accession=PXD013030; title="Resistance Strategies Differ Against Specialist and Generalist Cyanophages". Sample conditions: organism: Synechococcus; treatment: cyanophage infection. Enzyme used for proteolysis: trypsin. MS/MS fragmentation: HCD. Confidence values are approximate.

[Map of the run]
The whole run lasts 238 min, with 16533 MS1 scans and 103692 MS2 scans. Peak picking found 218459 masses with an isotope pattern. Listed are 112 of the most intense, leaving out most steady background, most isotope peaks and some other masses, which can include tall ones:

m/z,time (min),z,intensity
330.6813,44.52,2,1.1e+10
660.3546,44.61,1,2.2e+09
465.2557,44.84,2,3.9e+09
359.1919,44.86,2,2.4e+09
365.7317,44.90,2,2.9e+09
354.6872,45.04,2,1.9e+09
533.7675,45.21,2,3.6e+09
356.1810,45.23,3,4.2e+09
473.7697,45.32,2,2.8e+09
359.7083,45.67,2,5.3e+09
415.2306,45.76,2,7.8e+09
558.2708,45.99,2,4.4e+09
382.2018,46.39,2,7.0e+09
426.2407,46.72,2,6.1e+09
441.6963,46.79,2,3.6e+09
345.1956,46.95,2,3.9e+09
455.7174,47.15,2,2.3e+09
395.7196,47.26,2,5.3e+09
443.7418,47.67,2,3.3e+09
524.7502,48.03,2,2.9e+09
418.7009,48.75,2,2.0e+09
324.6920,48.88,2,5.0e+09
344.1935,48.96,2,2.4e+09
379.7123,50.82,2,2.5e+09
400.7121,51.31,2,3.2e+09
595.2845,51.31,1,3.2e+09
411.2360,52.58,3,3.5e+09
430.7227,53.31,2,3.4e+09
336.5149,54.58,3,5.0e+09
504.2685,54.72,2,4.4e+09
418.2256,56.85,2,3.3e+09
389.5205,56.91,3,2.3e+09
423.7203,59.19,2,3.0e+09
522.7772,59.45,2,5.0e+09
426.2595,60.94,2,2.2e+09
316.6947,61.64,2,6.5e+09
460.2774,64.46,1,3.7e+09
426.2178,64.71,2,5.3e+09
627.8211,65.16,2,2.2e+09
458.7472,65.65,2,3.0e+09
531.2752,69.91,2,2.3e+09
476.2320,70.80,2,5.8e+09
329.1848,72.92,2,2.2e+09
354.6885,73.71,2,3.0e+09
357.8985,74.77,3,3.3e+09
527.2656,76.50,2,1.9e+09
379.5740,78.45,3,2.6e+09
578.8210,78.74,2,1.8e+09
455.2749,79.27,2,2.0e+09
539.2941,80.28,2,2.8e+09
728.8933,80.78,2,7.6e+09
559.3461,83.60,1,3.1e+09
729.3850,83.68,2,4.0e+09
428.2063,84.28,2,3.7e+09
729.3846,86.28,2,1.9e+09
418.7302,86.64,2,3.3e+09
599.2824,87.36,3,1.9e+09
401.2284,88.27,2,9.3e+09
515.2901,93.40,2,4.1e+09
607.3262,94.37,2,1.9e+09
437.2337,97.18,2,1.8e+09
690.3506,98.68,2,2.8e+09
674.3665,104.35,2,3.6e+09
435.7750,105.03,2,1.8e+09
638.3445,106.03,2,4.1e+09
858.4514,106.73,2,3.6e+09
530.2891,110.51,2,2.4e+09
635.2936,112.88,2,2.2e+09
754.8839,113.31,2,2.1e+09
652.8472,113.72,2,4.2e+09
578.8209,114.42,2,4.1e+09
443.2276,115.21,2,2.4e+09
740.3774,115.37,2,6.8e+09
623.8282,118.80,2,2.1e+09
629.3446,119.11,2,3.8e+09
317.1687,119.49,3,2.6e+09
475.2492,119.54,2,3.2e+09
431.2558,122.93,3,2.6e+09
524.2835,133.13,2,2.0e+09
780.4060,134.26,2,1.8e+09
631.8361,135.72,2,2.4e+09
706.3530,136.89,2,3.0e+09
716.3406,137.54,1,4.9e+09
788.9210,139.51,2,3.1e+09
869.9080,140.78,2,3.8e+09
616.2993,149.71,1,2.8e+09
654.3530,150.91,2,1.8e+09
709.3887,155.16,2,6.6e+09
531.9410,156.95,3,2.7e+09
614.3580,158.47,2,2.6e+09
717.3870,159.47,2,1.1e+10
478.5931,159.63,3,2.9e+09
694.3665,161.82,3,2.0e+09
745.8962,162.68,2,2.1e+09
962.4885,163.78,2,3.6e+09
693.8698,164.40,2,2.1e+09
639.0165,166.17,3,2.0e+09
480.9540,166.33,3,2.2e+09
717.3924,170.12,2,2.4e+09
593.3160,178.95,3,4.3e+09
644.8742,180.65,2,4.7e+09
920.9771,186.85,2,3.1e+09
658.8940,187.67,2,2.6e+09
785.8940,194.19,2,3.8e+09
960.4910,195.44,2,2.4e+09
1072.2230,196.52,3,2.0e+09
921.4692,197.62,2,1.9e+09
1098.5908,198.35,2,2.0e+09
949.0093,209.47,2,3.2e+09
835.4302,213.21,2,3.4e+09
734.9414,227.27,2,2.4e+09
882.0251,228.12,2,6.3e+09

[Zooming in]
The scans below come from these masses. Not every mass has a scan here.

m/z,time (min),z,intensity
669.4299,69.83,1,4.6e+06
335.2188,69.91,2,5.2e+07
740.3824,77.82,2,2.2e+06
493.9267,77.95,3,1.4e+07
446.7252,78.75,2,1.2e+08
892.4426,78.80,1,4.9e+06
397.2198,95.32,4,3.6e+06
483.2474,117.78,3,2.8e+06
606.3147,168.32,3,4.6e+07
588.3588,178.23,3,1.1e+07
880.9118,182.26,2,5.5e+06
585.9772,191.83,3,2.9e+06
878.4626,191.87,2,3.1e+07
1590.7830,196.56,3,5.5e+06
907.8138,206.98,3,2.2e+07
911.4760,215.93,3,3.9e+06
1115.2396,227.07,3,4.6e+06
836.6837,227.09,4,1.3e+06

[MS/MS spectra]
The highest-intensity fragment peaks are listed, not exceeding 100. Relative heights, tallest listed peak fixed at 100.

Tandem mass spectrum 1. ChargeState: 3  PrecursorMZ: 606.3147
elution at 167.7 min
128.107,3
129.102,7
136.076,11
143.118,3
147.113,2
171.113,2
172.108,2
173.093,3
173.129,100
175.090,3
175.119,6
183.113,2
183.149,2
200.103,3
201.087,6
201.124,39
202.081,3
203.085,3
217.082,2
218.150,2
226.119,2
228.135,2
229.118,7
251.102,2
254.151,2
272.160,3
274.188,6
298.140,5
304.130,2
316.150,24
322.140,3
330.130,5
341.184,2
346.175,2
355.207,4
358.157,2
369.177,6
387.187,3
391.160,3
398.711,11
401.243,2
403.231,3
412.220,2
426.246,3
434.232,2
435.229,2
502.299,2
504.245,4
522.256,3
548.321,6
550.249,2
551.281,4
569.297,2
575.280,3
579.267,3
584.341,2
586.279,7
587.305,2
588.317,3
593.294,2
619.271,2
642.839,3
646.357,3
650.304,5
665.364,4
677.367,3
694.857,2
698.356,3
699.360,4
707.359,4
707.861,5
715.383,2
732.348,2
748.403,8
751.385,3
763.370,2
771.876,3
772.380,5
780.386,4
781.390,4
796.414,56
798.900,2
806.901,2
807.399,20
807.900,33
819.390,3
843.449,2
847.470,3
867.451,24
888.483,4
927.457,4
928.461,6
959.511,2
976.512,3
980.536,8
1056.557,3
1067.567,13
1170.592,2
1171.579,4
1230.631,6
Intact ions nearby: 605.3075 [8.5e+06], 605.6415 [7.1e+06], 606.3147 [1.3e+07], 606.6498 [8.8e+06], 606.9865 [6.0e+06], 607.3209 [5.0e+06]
Marked peaks: 147.11 [y1 +K], 218.15 [y2 +A], 355.21 [y3 +H], 426.25 [y4 +A], 586.28 [y5 +C[Carbamidomethyl]], 699.36 [y6 +L], 796.41 [y7 +P], 398.71 [y7^2], 867.45 [y8 +A], 434.23 [y8^2], 980.54 [y9 +L], 1067.57 [y10 +S], 1230.63 [y11 +Y], 694.86 [y13^2 +SA], 201.12 [b2 +SL], 316.15 [b3 +D], 587.31 [b6 +ISA], 129.10 [y1-H2O], 183.11 [b2-H2O], 298.14 [b3-H2O], 569.30 [b6-H2O], 819.39 [b8-H2O], 173.13 [a2], 229.12 [internal-LD], 251.10 [internal-YS], 254.15 [internal-ISA-H2O], 272.16 [internal-ISA], 304.13 [internal-SAY-H2O], 322.14 [internal-SAY], 387.19 [internal-DISA], 579.27 [internal-PLC[Carbamidomethyl]AH], 650.30 [internal-PLC[Carbamidomethyl]AHA], 136.08 [imm. Y]
Possible identities:
1) SLDISAYSLAPLC[Carbamidomethyl]AHAK | 99%

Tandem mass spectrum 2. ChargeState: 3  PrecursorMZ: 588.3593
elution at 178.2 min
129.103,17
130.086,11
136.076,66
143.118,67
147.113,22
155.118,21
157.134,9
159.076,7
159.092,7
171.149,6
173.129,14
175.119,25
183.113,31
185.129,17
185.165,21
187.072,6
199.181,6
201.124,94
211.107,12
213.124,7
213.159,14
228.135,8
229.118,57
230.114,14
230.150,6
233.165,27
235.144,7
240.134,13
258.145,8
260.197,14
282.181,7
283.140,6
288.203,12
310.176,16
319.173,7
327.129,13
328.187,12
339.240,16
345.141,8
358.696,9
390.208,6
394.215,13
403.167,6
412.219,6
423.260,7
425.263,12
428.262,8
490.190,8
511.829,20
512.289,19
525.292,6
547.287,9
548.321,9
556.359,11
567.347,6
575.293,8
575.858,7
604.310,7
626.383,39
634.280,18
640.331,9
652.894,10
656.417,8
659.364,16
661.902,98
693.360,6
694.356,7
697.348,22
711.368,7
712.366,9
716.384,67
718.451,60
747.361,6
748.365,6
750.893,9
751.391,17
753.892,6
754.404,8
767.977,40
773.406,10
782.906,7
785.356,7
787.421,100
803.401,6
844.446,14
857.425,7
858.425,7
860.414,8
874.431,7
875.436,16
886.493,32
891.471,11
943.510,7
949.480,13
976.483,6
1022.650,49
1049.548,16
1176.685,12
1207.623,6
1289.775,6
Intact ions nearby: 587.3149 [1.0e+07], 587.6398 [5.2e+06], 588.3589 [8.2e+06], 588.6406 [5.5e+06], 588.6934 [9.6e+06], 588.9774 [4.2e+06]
Marked peaks: 147.11 [y1 +K], 260.20 [y2 +I], 656.42 [y5 +PLW], 1022.65 [y8 +PLR], 511.83 [y8^2], 575.86 [y9^2 +Q], 626.38 [y10^2 +T], 661.90 [y11^2 +A], 767.98 [y13^2 +VL], 229.12 [b2 +EV], 328.19 [b3 +V], 129.10 [y1-H2O], 130.09 [y1-NH3], 567.35 [y9-NH3^2], 652.89 [y11-H2O^2], 211.11 [b2-H2O], 310.18 [b3-H2O], 423.26 [b4-H2O], 201.12 [a2], 159.09 [imm. W]
Possible identities:
1) EVVLATQPLRPLWIK | 99%

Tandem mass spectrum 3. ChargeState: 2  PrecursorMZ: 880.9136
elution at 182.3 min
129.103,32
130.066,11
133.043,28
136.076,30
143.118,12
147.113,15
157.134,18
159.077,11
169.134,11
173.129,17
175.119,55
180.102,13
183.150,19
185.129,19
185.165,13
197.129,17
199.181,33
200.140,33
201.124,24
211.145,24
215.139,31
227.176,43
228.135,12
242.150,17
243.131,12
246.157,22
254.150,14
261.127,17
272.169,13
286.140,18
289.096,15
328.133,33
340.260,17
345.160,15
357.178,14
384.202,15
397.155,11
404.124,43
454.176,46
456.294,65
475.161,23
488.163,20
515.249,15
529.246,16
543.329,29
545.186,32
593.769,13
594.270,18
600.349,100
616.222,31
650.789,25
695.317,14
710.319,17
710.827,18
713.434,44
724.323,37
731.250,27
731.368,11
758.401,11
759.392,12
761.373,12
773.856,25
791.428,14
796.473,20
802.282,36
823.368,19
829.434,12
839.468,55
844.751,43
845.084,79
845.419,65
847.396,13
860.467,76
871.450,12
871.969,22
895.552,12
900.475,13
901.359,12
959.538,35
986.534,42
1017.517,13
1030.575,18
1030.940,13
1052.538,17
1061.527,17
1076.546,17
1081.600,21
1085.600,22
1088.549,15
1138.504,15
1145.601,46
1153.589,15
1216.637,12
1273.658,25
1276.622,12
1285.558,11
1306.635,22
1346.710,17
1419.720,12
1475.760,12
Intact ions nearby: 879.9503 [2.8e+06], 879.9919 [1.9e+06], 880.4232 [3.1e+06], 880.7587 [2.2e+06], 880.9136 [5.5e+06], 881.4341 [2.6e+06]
Marked peaks: 175.12 [y1 +R], 246.16 [y2 +A], 456.29 [y4 +PI], 543.33 [y5 +S], 600.35 [y6 +G], 713.43 [y7 +I], 860.47 [y8 +M[Oxidation]], 959.54 [y9 +V], 1030.58 [y10 +A], 1145.60 [y11 +D], 1216.64 [y12 +A], 1273.66 [y13 +G], 328.13 [b3 +C[Pyro-carbamidomethyl]IA], 488.16 [b4 +C[Carbamidomethyl]], 545.19 [b5 +G], 616.22 [b6 +A], 731.25 [b7 +D], 802.28 [b8 +A], 901.36 [b9 +V], 796.47 [y8-CH4SO], 1081.60 [y11-CH4SO], 286.14 [internal-DAV], 289.10 [internal-AC[Carbamidomethyl]G], 345.16 [internal-IAC[Carbamidomethyl]], 357.18 [internal-ADAV], 404.12 [internal-C[Carbamidomethyl]GAD], 133.04 [imm. C(cam)]
Possible identities:
1) C[Pyro-carbamidomethyl]IAC[Carbamidomethyl]GADAVM[Oxidation]IGSPIAR | 70%

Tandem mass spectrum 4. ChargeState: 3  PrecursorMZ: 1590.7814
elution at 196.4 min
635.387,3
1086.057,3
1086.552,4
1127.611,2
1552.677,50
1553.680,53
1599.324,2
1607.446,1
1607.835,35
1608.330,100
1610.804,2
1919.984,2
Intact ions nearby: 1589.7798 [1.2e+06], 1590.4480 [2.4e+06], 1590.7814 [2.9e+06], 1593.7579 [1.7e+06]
Marked peaks: -
Possible identities: unidentified

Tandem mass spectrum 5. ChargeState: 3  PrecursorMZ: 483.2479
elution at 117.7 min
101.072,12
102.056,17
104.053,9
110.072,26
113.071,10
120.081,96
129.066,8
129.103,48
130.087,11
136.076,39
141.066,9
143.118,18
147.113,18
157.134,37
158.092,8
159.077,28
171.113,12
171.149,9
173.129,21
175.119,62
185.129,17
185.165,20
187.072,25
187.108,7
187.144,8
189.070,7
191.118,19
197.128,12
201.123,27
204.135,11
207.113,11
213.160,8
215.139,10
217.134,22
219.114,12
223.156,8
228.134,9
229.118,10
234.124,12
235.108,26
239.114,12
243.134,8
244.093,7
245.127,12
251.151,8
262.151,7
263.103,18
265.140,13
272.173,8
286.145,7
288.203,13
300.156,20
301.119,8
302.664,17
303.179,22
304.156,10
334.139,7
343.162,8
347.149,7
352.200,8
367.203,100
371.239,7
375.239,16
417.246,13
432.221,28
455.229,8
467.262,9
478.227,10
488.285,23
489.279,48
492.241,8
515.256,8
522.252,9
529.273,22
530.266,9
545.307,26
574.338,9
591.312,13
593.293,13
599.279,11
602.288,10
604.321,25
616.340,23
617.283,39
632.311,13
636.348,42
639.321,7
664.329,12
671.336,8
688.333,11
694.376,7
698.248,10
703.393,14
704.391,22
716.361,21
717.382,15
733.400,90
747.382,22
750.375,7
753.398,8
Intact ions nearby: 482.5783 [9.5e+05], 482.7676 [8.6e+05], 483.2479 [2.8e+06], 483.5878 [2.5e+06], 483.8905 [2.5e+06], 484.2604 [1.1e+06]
Marked peaks: 175.12 [y1 +R], 303.18 [y2 +Q], 432.22 [y3 +E], 545.31 [y4 +L], 616.34 [y5 +A], 717.38 [y6 +T], 187.07 [b2 +DA], 300.16 [b3 +L], 158.09 [y1-NH3], 515.26 [y9-H2O^2], 159.08 [a2], 101.07 [imm. Q], 102.06 [imm. E]
Possible identities:
1) DALVQDSTALEQR selected as M+2 | 90%

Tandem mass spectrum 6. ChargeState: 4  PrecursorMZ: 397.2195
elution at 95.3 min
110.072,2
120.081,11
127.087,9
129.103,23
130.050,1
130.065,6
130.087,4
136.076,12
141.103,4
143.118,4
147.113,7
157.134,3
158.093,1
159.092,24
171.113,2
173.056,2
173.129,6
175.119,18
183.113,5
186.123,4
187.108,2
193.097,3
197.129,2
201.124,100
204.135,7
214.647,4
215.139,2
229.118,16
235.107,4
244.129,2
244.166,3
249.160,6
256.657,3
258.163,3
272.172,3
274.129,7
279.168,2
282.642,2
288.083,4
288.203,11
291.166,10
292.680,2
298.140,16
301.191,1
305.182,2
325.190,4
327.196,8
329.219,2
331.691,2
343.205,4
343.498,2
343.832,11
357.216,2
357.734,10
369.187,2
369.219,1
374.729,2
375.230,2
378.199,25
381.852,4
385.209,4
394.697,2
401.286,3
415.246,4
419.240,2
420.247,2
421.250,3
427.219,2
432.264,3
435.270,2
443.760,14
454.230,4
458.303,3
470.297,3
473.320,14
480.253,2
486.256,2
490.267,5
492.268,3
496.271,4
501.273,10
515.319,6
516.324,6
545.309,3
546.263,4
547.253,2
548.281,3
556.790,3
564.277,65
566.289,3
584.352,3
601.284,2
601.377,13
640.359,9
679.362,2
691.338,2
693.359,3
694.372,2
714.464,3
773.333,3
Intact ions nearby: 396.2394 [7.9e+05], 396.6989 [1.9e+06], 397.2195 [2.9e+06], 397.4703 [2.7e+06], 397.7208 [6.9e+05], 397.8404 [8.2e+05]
Marked peaks: 175.12 [y1 +R], 288.20 [y2 +L], 473.32 [y3 +K[Carbamidomethyl]], 601.38 [y4 +Q], 301.19 [y4^2], 714.46 [y5 +L], 357.73 [y5^2], 415.25 [y6^2 +D], 443.76 [y7^2 +G], 501.27 [y8^2 +D], 496.27 [y12^3], 158.09 [y1-NH3], 584.35 [y4-NH3], 292.68 [y4-NH3^2], 492.27 [y8-H2O^2], 556.79 [y9-H2O^2], 325.19 [b3-H2O]
Possible identities:
1) VKDLEDGDLQK[Carbamidomethyl]LR | 90%

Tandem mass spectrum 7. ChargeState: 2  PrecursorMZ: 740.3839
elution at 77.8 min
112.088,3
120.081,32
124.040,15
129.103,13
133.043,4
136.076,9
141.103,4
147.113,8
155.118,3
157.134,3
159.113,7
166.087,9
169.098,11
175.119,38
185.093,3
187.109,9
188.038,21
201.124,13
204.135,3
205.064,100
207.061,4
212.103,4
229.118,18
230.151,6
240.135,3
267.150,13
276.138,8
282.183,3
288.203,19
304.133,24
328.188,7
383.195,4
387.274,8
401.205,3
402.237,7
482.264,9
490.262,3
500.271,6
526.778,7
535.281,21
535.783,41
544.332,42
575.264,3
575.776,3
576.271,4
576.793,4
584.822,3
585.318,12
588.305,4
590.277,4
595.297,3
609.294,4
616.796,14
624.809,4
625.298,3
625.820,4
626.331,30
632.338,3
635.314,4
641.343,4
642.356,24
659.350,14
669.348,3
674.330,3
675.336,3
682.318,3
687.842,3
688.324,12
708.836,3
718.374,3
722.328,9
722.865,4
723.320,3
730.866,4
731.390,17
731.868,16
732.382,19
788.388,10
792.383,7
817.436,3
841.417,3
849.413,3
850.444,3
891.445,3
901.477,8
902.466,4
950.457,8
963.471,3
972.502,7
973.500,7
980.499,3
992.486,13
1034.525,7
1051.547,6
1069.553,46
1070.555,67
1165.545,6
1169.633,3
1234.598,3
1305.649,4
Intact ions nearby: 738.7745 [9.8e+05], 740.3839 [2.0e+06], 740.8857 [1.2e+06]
Marked peaks: 175.12 [y1 +R], 544.33 [y4 +NVR], 659.35 [y5 +N[Deamidated]], 817.44 [y7 +SA], 980.50 [y8 +Y], 1051.55 [y9 +A], 576.79 [y10^2 +T], 626.33 [y11^2 +V], 229.12 [b2 +VE], 328.19 [b3 +V], 500.27 [b5 +TA], 1305.65 [b12], 963.47 [y8-NH3], 1234.60 [y11-NH3], 482.26 [b5-H2O], 201.12 [a2], 731.39 [parent-H2O^2], 731.87 [parent-NH3^2], 401.21 [internal-EVTA], 112.09 [imm. R-NH3], 136.08 [imm. Y]
Possible identities:
1) VEVTAYSAN[Deamidated]NVRR | 95%

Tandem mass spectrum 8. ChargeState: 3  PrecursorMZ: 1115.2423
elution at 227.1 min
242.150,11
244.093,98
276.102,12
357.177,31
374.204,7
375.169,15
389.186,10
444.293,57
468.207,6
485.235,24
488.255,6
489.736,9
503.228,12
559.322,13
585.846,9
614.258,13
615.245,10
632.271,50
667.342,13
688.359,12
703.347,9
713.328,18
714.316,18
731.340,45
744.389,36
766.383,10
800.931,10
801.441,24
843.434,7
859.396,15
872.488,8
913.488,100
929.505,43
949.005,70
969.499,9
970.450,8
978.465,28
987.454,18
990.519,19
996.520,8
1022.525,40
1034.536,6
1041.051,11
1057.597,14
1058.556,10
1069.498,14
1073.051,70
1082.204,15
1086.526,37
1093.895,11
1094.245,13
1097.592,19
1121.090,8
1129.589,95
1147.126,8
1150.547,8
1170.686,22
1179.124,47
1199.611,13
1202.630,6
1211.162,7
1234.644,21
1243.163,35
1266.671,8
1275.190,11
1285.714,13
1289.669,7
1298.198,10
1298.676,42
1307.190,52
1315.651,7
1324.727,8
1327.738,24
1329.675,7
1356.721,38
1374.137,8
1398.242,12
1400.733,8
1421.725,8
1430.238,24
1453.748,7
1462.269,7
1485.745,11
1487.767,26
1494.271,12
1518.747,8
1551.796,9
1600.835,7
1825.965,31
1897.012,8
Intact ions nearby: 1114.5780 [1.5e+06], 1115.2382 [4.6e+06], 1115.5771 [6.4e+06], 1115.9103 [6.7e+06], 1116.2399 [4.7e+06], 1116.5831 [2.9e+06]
Marked peaks: 444.29 [y4], 559.32 [y5 +D], 688.36 [y6 +E], 801.44 [y7 +L], 872.49 [y8 +A], 929.51 [y9 +G], 1057.60 [y10 +K], 1170.69 [y11 +L], 585.85 [y11^2], 1285.71 [y12 +D], 1400.73 [y13 +D], 1487.77 [y14 +S], 744.39 [y14^2], 800.93 [y15^2 +I], 1825.97 [y17 +PQ], 913.49 [y17^2], 1897.01 [y18 +A], 949.01 [y18^2], 1022.53 [y19^2 +M[Oxidation]], 1073.05 [y20^2 +T], 1129.59 [y21^2 +L], 1179.12 [y22^2 +V], 1243.16 [y23^2 +Q], 1307.19 [y24^2 +Q], 1356.72 [y25^2 +V], 1430.24 [y26^2 +M[Oxidation]], 1494.27 [y27^2 +Q], 244.09 [b2 +DQ], 357.18 [b3 +I], 485.24 [b4 +Q], 632.27 [b5 +M[Oxidation]], 731.34 [b6 +V], 859.40 [b7 +Q], 987.45 [b8 +Q], 1086.53 [b9 +V], 1199.61 [b10 +L], 1518.75 [b13 +TM[Oxidation]A], 990.52 [y19-CH4SO^2], 1041.05 [y20-CH4SO^2], 1097.59 [y21-CH4SO^2], 1147.13 [y22-CH4SO^2], 1211.16 [y23-CH4SO^2], 1234.64 [y23-NH3^2], 1275.19 [y24-CH4SO^2], 1298.68 [y24-NH3^2], 1398.24 [y26-CH4SO^2], 1421.73 [y26-NH3^2], 1462.27 [y27-CH4SO^2], 1485.75 [y27-NH3^2], 468.21 [b4-NH3], 614.26 [b5-H2O], 615.25 [b5-NH3], 667.34 [b6-CH4SO], 713.33 [b6-H2O], 714.32 [b6-NH3], 1069.50 [b9-NH3], 703.35 [a6], 1093.90 [parent-CH4SO^3], 242.15 [internal-QI], 276.10 [internal-QM[Oxidation]], 375.17 [internal-QM[Oxidation]V], 389.19 [internal-IQM[Oxidation]], 488.26 [internal-IQM[Oxidation]V], 503.23 [internal-QM[Oxidation]VQ]
Possible identities:
1) DQIQM[Oxidation]VQQVLTM[Oxidation]APQISDDLKGALEDGLVR | 90%

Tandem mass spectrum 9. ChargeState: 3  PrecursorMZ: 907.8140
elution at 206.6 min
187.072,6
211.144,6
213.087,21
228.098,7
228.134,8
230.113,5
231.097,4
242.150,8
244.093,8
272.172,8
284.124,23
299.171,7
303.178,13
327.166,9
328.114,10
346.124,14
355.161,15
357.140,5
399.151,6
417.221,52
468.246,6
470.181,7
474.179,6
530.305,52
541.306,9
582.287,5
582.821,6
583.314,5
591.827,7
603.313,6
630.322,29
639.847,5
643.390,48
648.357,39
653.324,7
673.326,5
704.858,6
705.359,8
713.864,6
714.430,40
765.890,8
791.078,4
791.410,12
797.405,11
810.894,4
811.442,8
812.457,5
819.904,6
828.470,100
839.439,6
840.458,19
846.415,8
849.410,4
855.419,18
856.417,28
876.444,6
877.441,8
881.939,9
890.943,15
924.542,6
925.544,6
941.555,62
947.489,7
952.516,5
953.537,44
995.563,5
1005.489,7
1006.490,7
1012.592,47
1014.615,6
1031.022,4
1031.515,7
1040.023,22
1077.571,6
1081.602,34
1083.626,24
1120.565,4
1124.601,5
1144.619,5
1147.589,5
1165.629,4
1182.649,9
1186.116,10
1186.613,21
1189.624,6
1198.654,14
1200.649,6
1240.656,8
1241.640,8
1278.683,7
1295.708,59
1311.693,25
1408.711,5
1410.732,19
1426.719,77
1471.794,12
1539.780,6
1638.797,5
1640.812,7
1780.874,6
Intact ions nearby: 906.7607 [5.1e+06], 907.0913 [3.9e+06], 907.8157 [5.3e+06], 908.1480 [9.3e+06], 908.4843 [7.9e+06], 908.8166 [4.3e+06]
Marked peaks: 303.18 [y2 +QR], 417.22 [y3 +N], 530.31 [y4 +L], 643.39 [y5 +L], 714.43 [y6 +A], 828.47 [y7 +N], 941.56 [y8 +L], 1012.59 [y9 +A], 1083.63 [y10 +A], 1198.65 [y11 +D], 1295.71 [y12 +P], 648.36 [y12^2], 1410.73 [y13 +D], 1539.78 [y14 +E], 1640.81 [y15 +T], 1124.60 [y20^2], 187.07 [b2 +AD], 630.32 [b6], 840.46 [b8 +PL], 953.54 [b9 +L], 1081.60 [b10 +Q], 541.31 [b10^2], 1182.65 [b11 +T], 591.83 [b11^2], 1311.69 [b12 +E], 1426.72 [b13 +D], 713.86 [b13^2], 1638.80 [b15 +PD], 819.90 [b15^2], 855.42 [b16^2 +A], 1780.87 [b17 +A], 890.94 [b17^2], 947.49 [b18^2 +L], 1040.02 [b20^2 +NA], 811.44 [y7-NH3], 995.56 [y9-NH3], 1278.68 [y12-NH3], 639.85 [y12-NH3^2], 357.14 [b4-H2O], 1165.63 [b11-NH3], 582.82 [b11-H2O^2], 583.31 [b11-NH3^2], 1408.71 [b13-H2O], 704.86 [b13-H2O^2], 810.89 [b15-H2O^2], 846.42 [b16-H2O^2], 881.94 [b17-H2O^2], 1031.02 [b20-H2O^2], 1031.52 [b20-NH3^2], 925.54 [a9], 211.14 [internal-PL], 213.09 [internal-DP], 228.13 [internal-LN], 230.11 [internal-QT], 231.10 [internal-TE], 242.15 [internal-LQ], 284.12 [internal-PDA], 299.17 [internal-ALN], 328.11 [internal-DPD], 346.12 [internal-TED], 355.16 [internal-PDAA], 399.15 [internal-DPDA], 468.25 [internal-PDAAL], 582.29 [internal-PDAALN], 705.36 [b13-H2O^2 iso1]
Possible identities:
1) ADSTVRPLLQTEDPDAALNALLNQR | 99%

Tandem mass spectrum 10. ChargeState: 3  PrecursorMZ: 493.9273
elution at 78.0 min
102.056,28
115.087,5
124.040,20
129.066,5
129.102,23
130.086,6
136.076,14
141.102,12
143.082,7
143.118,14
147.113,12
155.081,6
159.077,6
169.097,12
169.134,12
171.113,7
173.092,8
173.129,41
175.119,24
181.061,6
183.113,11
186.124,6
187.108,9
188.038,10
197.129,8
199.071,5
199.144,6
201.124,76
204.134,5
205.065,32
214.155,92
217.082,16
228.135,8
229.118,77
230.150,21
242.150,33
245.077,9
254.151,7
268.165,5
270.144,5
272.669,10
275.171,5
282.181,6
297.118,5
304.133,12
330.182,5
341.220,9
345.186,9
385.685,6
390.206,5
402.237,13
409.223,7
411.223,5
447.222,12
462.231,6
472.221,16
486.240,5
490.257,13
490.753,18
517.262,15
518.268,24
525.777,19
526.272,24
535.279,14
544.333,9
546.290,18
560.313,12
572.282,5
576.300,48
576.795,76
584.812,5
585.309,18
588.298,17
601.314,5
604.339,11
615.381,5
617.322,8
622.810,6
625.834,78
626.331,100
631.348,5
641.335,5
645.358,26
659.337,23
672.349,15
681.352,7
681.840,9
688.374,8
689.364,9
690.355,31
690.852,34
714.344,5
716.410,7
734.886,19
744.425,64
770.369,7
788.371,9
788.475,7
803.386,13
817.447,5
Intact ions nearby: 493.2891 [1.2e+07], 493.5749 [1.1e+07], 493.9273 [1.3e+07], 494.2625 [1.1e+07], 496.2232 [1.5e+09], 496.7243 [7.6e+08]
The same neutral mass as scan 7, in a different charge state and at about the same time. Recurring here: scan 7's b2, y1, y4, y7, y10^2 and y11^2.
Marked peaks: 175.12 [y1 +R], 544.33 [y4 +NVR], 272.67 [y4^2], 330.18 [y5^2 +N[Deamidated]], 817.45 [y7 +SA], 409.22 [y7^2], 490.75 [y8^2 +Y], 526.27 [y9^2 +A], 576.80 [y10^2 +T], 626.33 [y11^2 +V], 690.85 [y12^2 +E], 229.12 [b2 +VE], 517.26 [y9-H2O^2], 617.32 [y11-H2O^2], 681.84 [y12-H2O^2], 411.22 [b4-H2O], 803.39 [b8-H2O], 201.12 [a2], 102.06 [imm. E], 136.08 [imm. Y]
Possible identities:
1) VEVTAYSAN[Deamidated]NVRR | 80%
2) VEVTAYSANN[Deamidated]VRR | 5%

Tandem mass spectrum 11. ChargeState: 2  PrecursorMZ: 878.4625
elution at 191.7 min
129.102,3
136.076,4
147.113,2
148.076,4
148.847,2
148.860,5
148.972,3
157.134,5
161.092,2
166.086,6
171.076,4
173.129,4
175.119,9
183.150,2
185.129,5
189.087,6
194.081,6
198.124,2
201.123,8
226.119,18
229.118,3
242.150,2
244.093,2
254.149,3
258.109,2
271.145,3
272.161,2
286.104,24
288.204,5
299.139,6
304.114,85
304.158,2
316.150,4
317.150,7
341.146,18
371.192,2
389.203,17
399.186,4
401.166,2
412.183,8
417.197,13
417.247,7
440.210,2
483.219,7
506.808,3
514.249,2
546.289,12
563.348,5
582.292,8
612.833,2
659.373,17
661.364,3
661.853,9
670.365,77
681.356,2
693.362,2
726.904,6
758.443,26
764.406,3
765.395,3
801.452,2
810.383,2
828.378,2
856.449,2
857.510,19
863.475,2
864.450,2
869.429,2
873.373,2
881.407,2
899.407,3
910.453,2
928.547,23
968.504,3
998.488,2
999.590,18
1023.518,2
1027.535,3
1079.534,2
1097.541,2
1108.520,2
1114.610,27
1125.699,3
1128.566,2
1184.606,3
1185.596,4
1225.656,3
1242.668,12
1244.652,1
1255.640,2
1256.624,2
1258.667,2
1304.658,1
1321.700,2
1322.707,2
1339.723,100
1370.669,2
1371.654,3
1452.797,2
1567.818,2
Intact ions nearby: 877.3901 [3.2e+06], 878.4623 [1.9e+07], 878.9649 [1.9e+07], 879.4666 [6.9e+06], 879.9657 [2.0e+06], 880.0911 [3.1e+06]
Marked peaks: 175.12 [y1 +R], 304.16 [y2 +E], 417.25 [y3 +L], 546.29 [y4 +E], 659.37 [y5 +L], 758.44 [y6 +V], 857.51 [y7 +V], 928.55 [y8 +A], 999.59 [y9 +A], 1114.61 [y10 +D], 1242.67 [y11 +Q], 1339.72 [y12 +P], 670.37 [y12^2], 1452.80 [y13 +L], 726.90 [y13^2], 1567.82 [y14 +D], 189.09 [b2 +TS], 304.11 [b3 +D], 417.20 [b4 +L], 514.25 [b5 +P], 828.38 [b8 +QDA], 899.41 [b9 +A], 998.49 [b10 +V], 1097.54 [b11 +V], 1225.66 [y11-NH3], 612.83 [y11-H2O^2], 1321.70 [y12-H2O], 1322.71 [y12-NH3], 661.36 [y12-H2O^2], 661.85 [y12-NH3^2], 171.08 [b2-H2O], 286.10 [b3-H2O], 399.19 [b4-H2O], 881.41 [b9-H2O], 1079.53 [b11-H2O], 161.09 [a2], 389.20 [a4], 198.12 [internal-PQ-CO], 201.12 [internal-DL-CO], 226.12 [internal-PQ], 229.12 [internal-DL], 242.15 [internal-AAV], 244.09 [internal-QD], 258.11 [internal-DAA], 316.15 [internal-SDL], 341.15 [internal-PQD], 412.18 [internal-PQDA], 483.22 [internal-PQDAA], 582.29 [internal-PQDAAV]
Possible identities:
1) TSDLPQDAAVVLELER | 99%

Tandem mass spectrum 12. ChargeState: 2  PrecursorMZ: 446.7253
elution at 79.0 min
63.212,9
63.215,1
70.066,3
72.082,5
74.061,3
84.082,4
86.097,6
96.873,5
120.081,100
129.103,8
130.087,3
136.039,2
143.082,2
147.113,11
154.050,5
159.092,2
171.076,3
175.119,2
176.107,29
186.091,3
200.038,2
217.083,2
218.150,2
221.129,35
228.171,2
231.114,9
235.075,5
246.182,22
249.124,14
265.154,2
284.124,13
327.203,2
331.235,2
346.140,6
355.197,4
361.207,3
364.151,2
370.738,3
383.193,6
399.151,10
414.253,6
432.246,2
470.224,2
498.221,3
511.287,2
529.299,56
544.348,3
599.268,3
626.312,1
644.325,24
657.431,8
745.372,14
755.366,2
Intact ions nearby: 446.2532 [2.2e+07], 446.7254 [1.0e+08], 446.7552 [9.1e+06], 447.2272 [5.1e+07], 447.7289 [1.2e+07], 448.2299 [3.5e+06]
Marked peaks: 147.11 [y1 +K], 246.18 [y2 +V], 361.21 [y3 +D], 432.25 [y4 +A], 529.30 [y5 +P], 265.15 [y5^2], 644.33 [y6 +D], 745.37 [y7 +T], 249.12 [b2 +FT], 364.15 [b3 +D], 129.10 [y1-H2O], 130.09 [y1-NH3], 228.17 [y2-H2O], 511.29 [y5-H2O], 626.31 [y6-H2O], 231.11 [b2-H2O], 346.14 [b3-H2O], 221.13 [a2], 217.08 [internal-TD], 284.12 [internal-DPA], 383.19 [internal-PADV], 399.15 [internal-DPAD], 70.07 [imm. P], 72.08 [imm. V], 74.06 [imm. T], 84.08 [imm. K-NH3], 120.08 [imm. F]
Possible identities:
1) FTDPADVK | 99%

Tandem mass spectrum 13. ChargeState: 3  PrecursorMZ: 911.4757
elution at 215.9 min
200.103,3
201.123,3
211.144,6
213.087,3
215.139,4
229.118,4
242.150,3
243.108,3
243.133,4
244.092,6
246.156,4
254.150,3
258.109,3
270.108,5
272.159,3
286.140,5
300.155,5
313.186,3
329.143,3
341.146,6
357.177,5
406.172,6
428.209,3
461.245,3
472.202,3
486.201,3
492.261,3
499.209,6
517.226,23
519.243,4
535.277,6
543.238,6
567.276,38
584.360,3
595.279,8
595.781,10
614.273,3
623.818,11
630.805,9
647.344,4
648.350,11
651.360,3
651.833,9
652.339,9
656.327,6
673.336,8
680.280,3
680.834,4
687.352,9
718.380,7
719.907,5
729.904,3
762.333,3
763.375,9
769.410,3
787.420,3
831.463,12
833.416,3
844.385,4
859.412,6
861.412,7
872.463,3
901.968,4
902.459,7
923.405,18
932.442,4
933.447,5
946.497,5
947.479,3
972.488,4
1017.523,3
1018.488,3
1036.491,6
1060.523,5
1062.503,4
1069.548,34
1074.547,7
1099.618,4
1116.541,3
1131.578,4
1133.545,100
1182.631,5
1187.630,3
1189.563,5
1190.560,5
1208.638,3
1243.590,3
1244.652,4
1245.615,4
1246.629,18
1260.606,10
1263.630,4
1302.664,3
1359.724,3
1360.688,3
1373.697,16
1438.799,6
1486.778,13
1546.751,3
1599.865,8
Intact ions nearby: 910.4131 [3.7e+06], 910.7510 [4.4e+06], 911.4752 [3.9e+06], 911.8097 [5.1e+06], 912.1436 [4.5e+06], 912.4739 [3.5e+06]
Marked peaks: 246.16 [y2 +AR], 492.26 [y4 +M[Oxidation]V], 648.35 [y6 +GV], 763.38 [y7 +D], 923.41 [y8 +C[Carbamidomethyl]], 1036.49 [y9 +L], 1133.55 [y10 +P], 567.28 [y10^2], 1246.63 [y11 +L], 623.82 [y11^2], 1359.72 [y12 +I], 243.13 [b2 +IE], 647.34 [b5 +KFE], 718.38 [b6 +A], 831.46 [b7 +I], 946.50 [b8 +D], 1074.55 [b9 +Q], 1187.63 [b10 +I], 1302.66 [b11 +D], 651.83 [b11^2], 1373.70 [b12 +A], 687.35 [b12^2], 1486.78 [b13 +I], 1599.87 [b14 +L], 859.41 [y8-CH4SO], 972.49 [y9-CH4SO], 1018.49 [y9-H2O], 1069.55 [y10-CH4SO], 535.28 [y10-CH4SO^2], 1182.63 [y11-CH4SO], 215.14 [a2], 201.12 [internal-ID-CO], 211.14 [internal-LP], 229.12 [internal-ID], 242.15 [internal-QI], 244.09 [internal-DQ], 300.16 [internal-AID], 357.18 [internal-IDQ], 472.20 [internal-DQID], 486.20 [internal-PLC[Carbamidomethyl]D], 652.34 [b11^2 iso1]
Possible identities:
1) IEKFEAIDQIDAILPLC[Carbamidomethyl]DGVM[Oxidation]VAR | 99%

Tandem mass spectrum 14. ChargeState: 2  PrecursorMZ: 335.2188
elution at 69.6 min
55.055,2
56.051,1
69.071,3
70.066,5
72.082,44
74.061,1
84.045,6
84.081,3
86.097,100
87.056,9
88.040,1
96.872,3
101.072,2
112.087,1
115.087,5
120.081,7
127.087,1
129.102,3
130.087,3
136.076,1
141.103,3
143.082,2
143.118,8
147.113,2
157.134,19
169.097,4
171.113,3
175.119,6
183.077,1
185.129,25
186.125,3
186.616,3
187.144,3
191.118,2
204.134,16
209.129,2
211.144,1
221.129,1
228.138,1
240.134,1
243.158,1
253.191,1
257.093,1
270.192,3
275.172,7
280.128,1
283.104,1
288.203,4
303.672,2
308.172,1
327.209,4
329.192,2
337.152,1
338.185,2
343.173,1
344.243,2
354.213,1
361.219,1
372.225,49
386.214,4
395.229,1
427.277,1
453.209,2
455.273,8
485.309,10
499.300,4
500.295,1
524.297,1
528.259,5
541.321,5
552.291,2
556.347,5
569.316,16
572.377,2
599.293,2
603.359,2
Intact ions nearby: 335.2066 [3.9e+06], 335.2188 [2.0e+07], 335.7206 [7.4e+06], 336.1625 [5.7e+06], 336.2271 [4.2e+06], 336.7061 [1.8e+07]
Marked peaks: 147.11 [y1 +K], 204.13 [y2 +G], 275.17 [y3 +A], 372.23 [y4 +P], 186.62 [y4^2], 485.31 [y5 +L], 243.16 [y5^2], 556.35 [y6 +A], 185.13 [b2 +LA], 129.10 [y1-H2O], 130.09 [y1-NH3], 186.13 [y2-H2O], 354.21 [y4-H2O], 157.13 [a2], 141.10 [internal-PA-CO], 169.10 [internal-PA], 211.14 [internal-LP], 70.07 [imm. P], 84.08 [imm. K-NH3], 86.10 [imm. L/I]
Possible identities:
1) LALPAGK | 99%

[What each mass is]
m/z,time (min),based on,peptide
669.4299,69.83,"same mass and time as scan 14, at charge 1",LALPAGK
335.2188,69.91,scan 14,LALPAGK
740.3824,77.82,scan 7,VEVTAYSAN[Deamidated]NVRR
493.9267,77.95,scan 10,VEVTAYSAN[Deamidated]NVRR (site uncertain)
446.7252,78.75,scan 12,FTDPADVK
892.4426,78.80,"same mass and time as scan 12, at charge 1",FTDPADVK
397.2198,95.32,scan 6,VKDLEDGDLQK[Carbamidomethyl]LR
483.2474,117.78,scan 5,DALVQDSTALEQR selected as M+2
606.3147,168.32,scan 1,SLDISAYSLAPLC[Carbamidomethyl]AHAK
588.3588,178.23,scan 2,EVVLATQPLRPLWIK
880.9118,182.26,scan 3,C[Pyro-carbamidomethyl]IAC[Carbamidomethyl]GADAVM[Oxidation]IGSPIAR (uncertain)
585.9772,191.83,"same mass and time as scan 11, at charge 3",TSDLPQDAAVVLELER
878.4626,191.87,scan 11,TSDLPQDAAVVLELER
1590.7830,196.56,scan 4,not assigned
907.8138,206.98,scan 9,ADSTVRPLLQTEDPDAALNALLNQR
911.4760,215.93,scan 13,IEKFEAIDQIDAILPLC[Carbamidomethyl]DGVM[Oxidation]VAR
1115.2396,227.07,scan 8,DQIQM[Oxidation]VQQVLTM[Oxidation]APQISDDLKGALEDGLVR
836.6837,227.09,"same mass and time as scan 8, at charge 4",DQIQM[Oxidation]VQQVLTM[Oxidation]APQISDDLKGALEDGLVR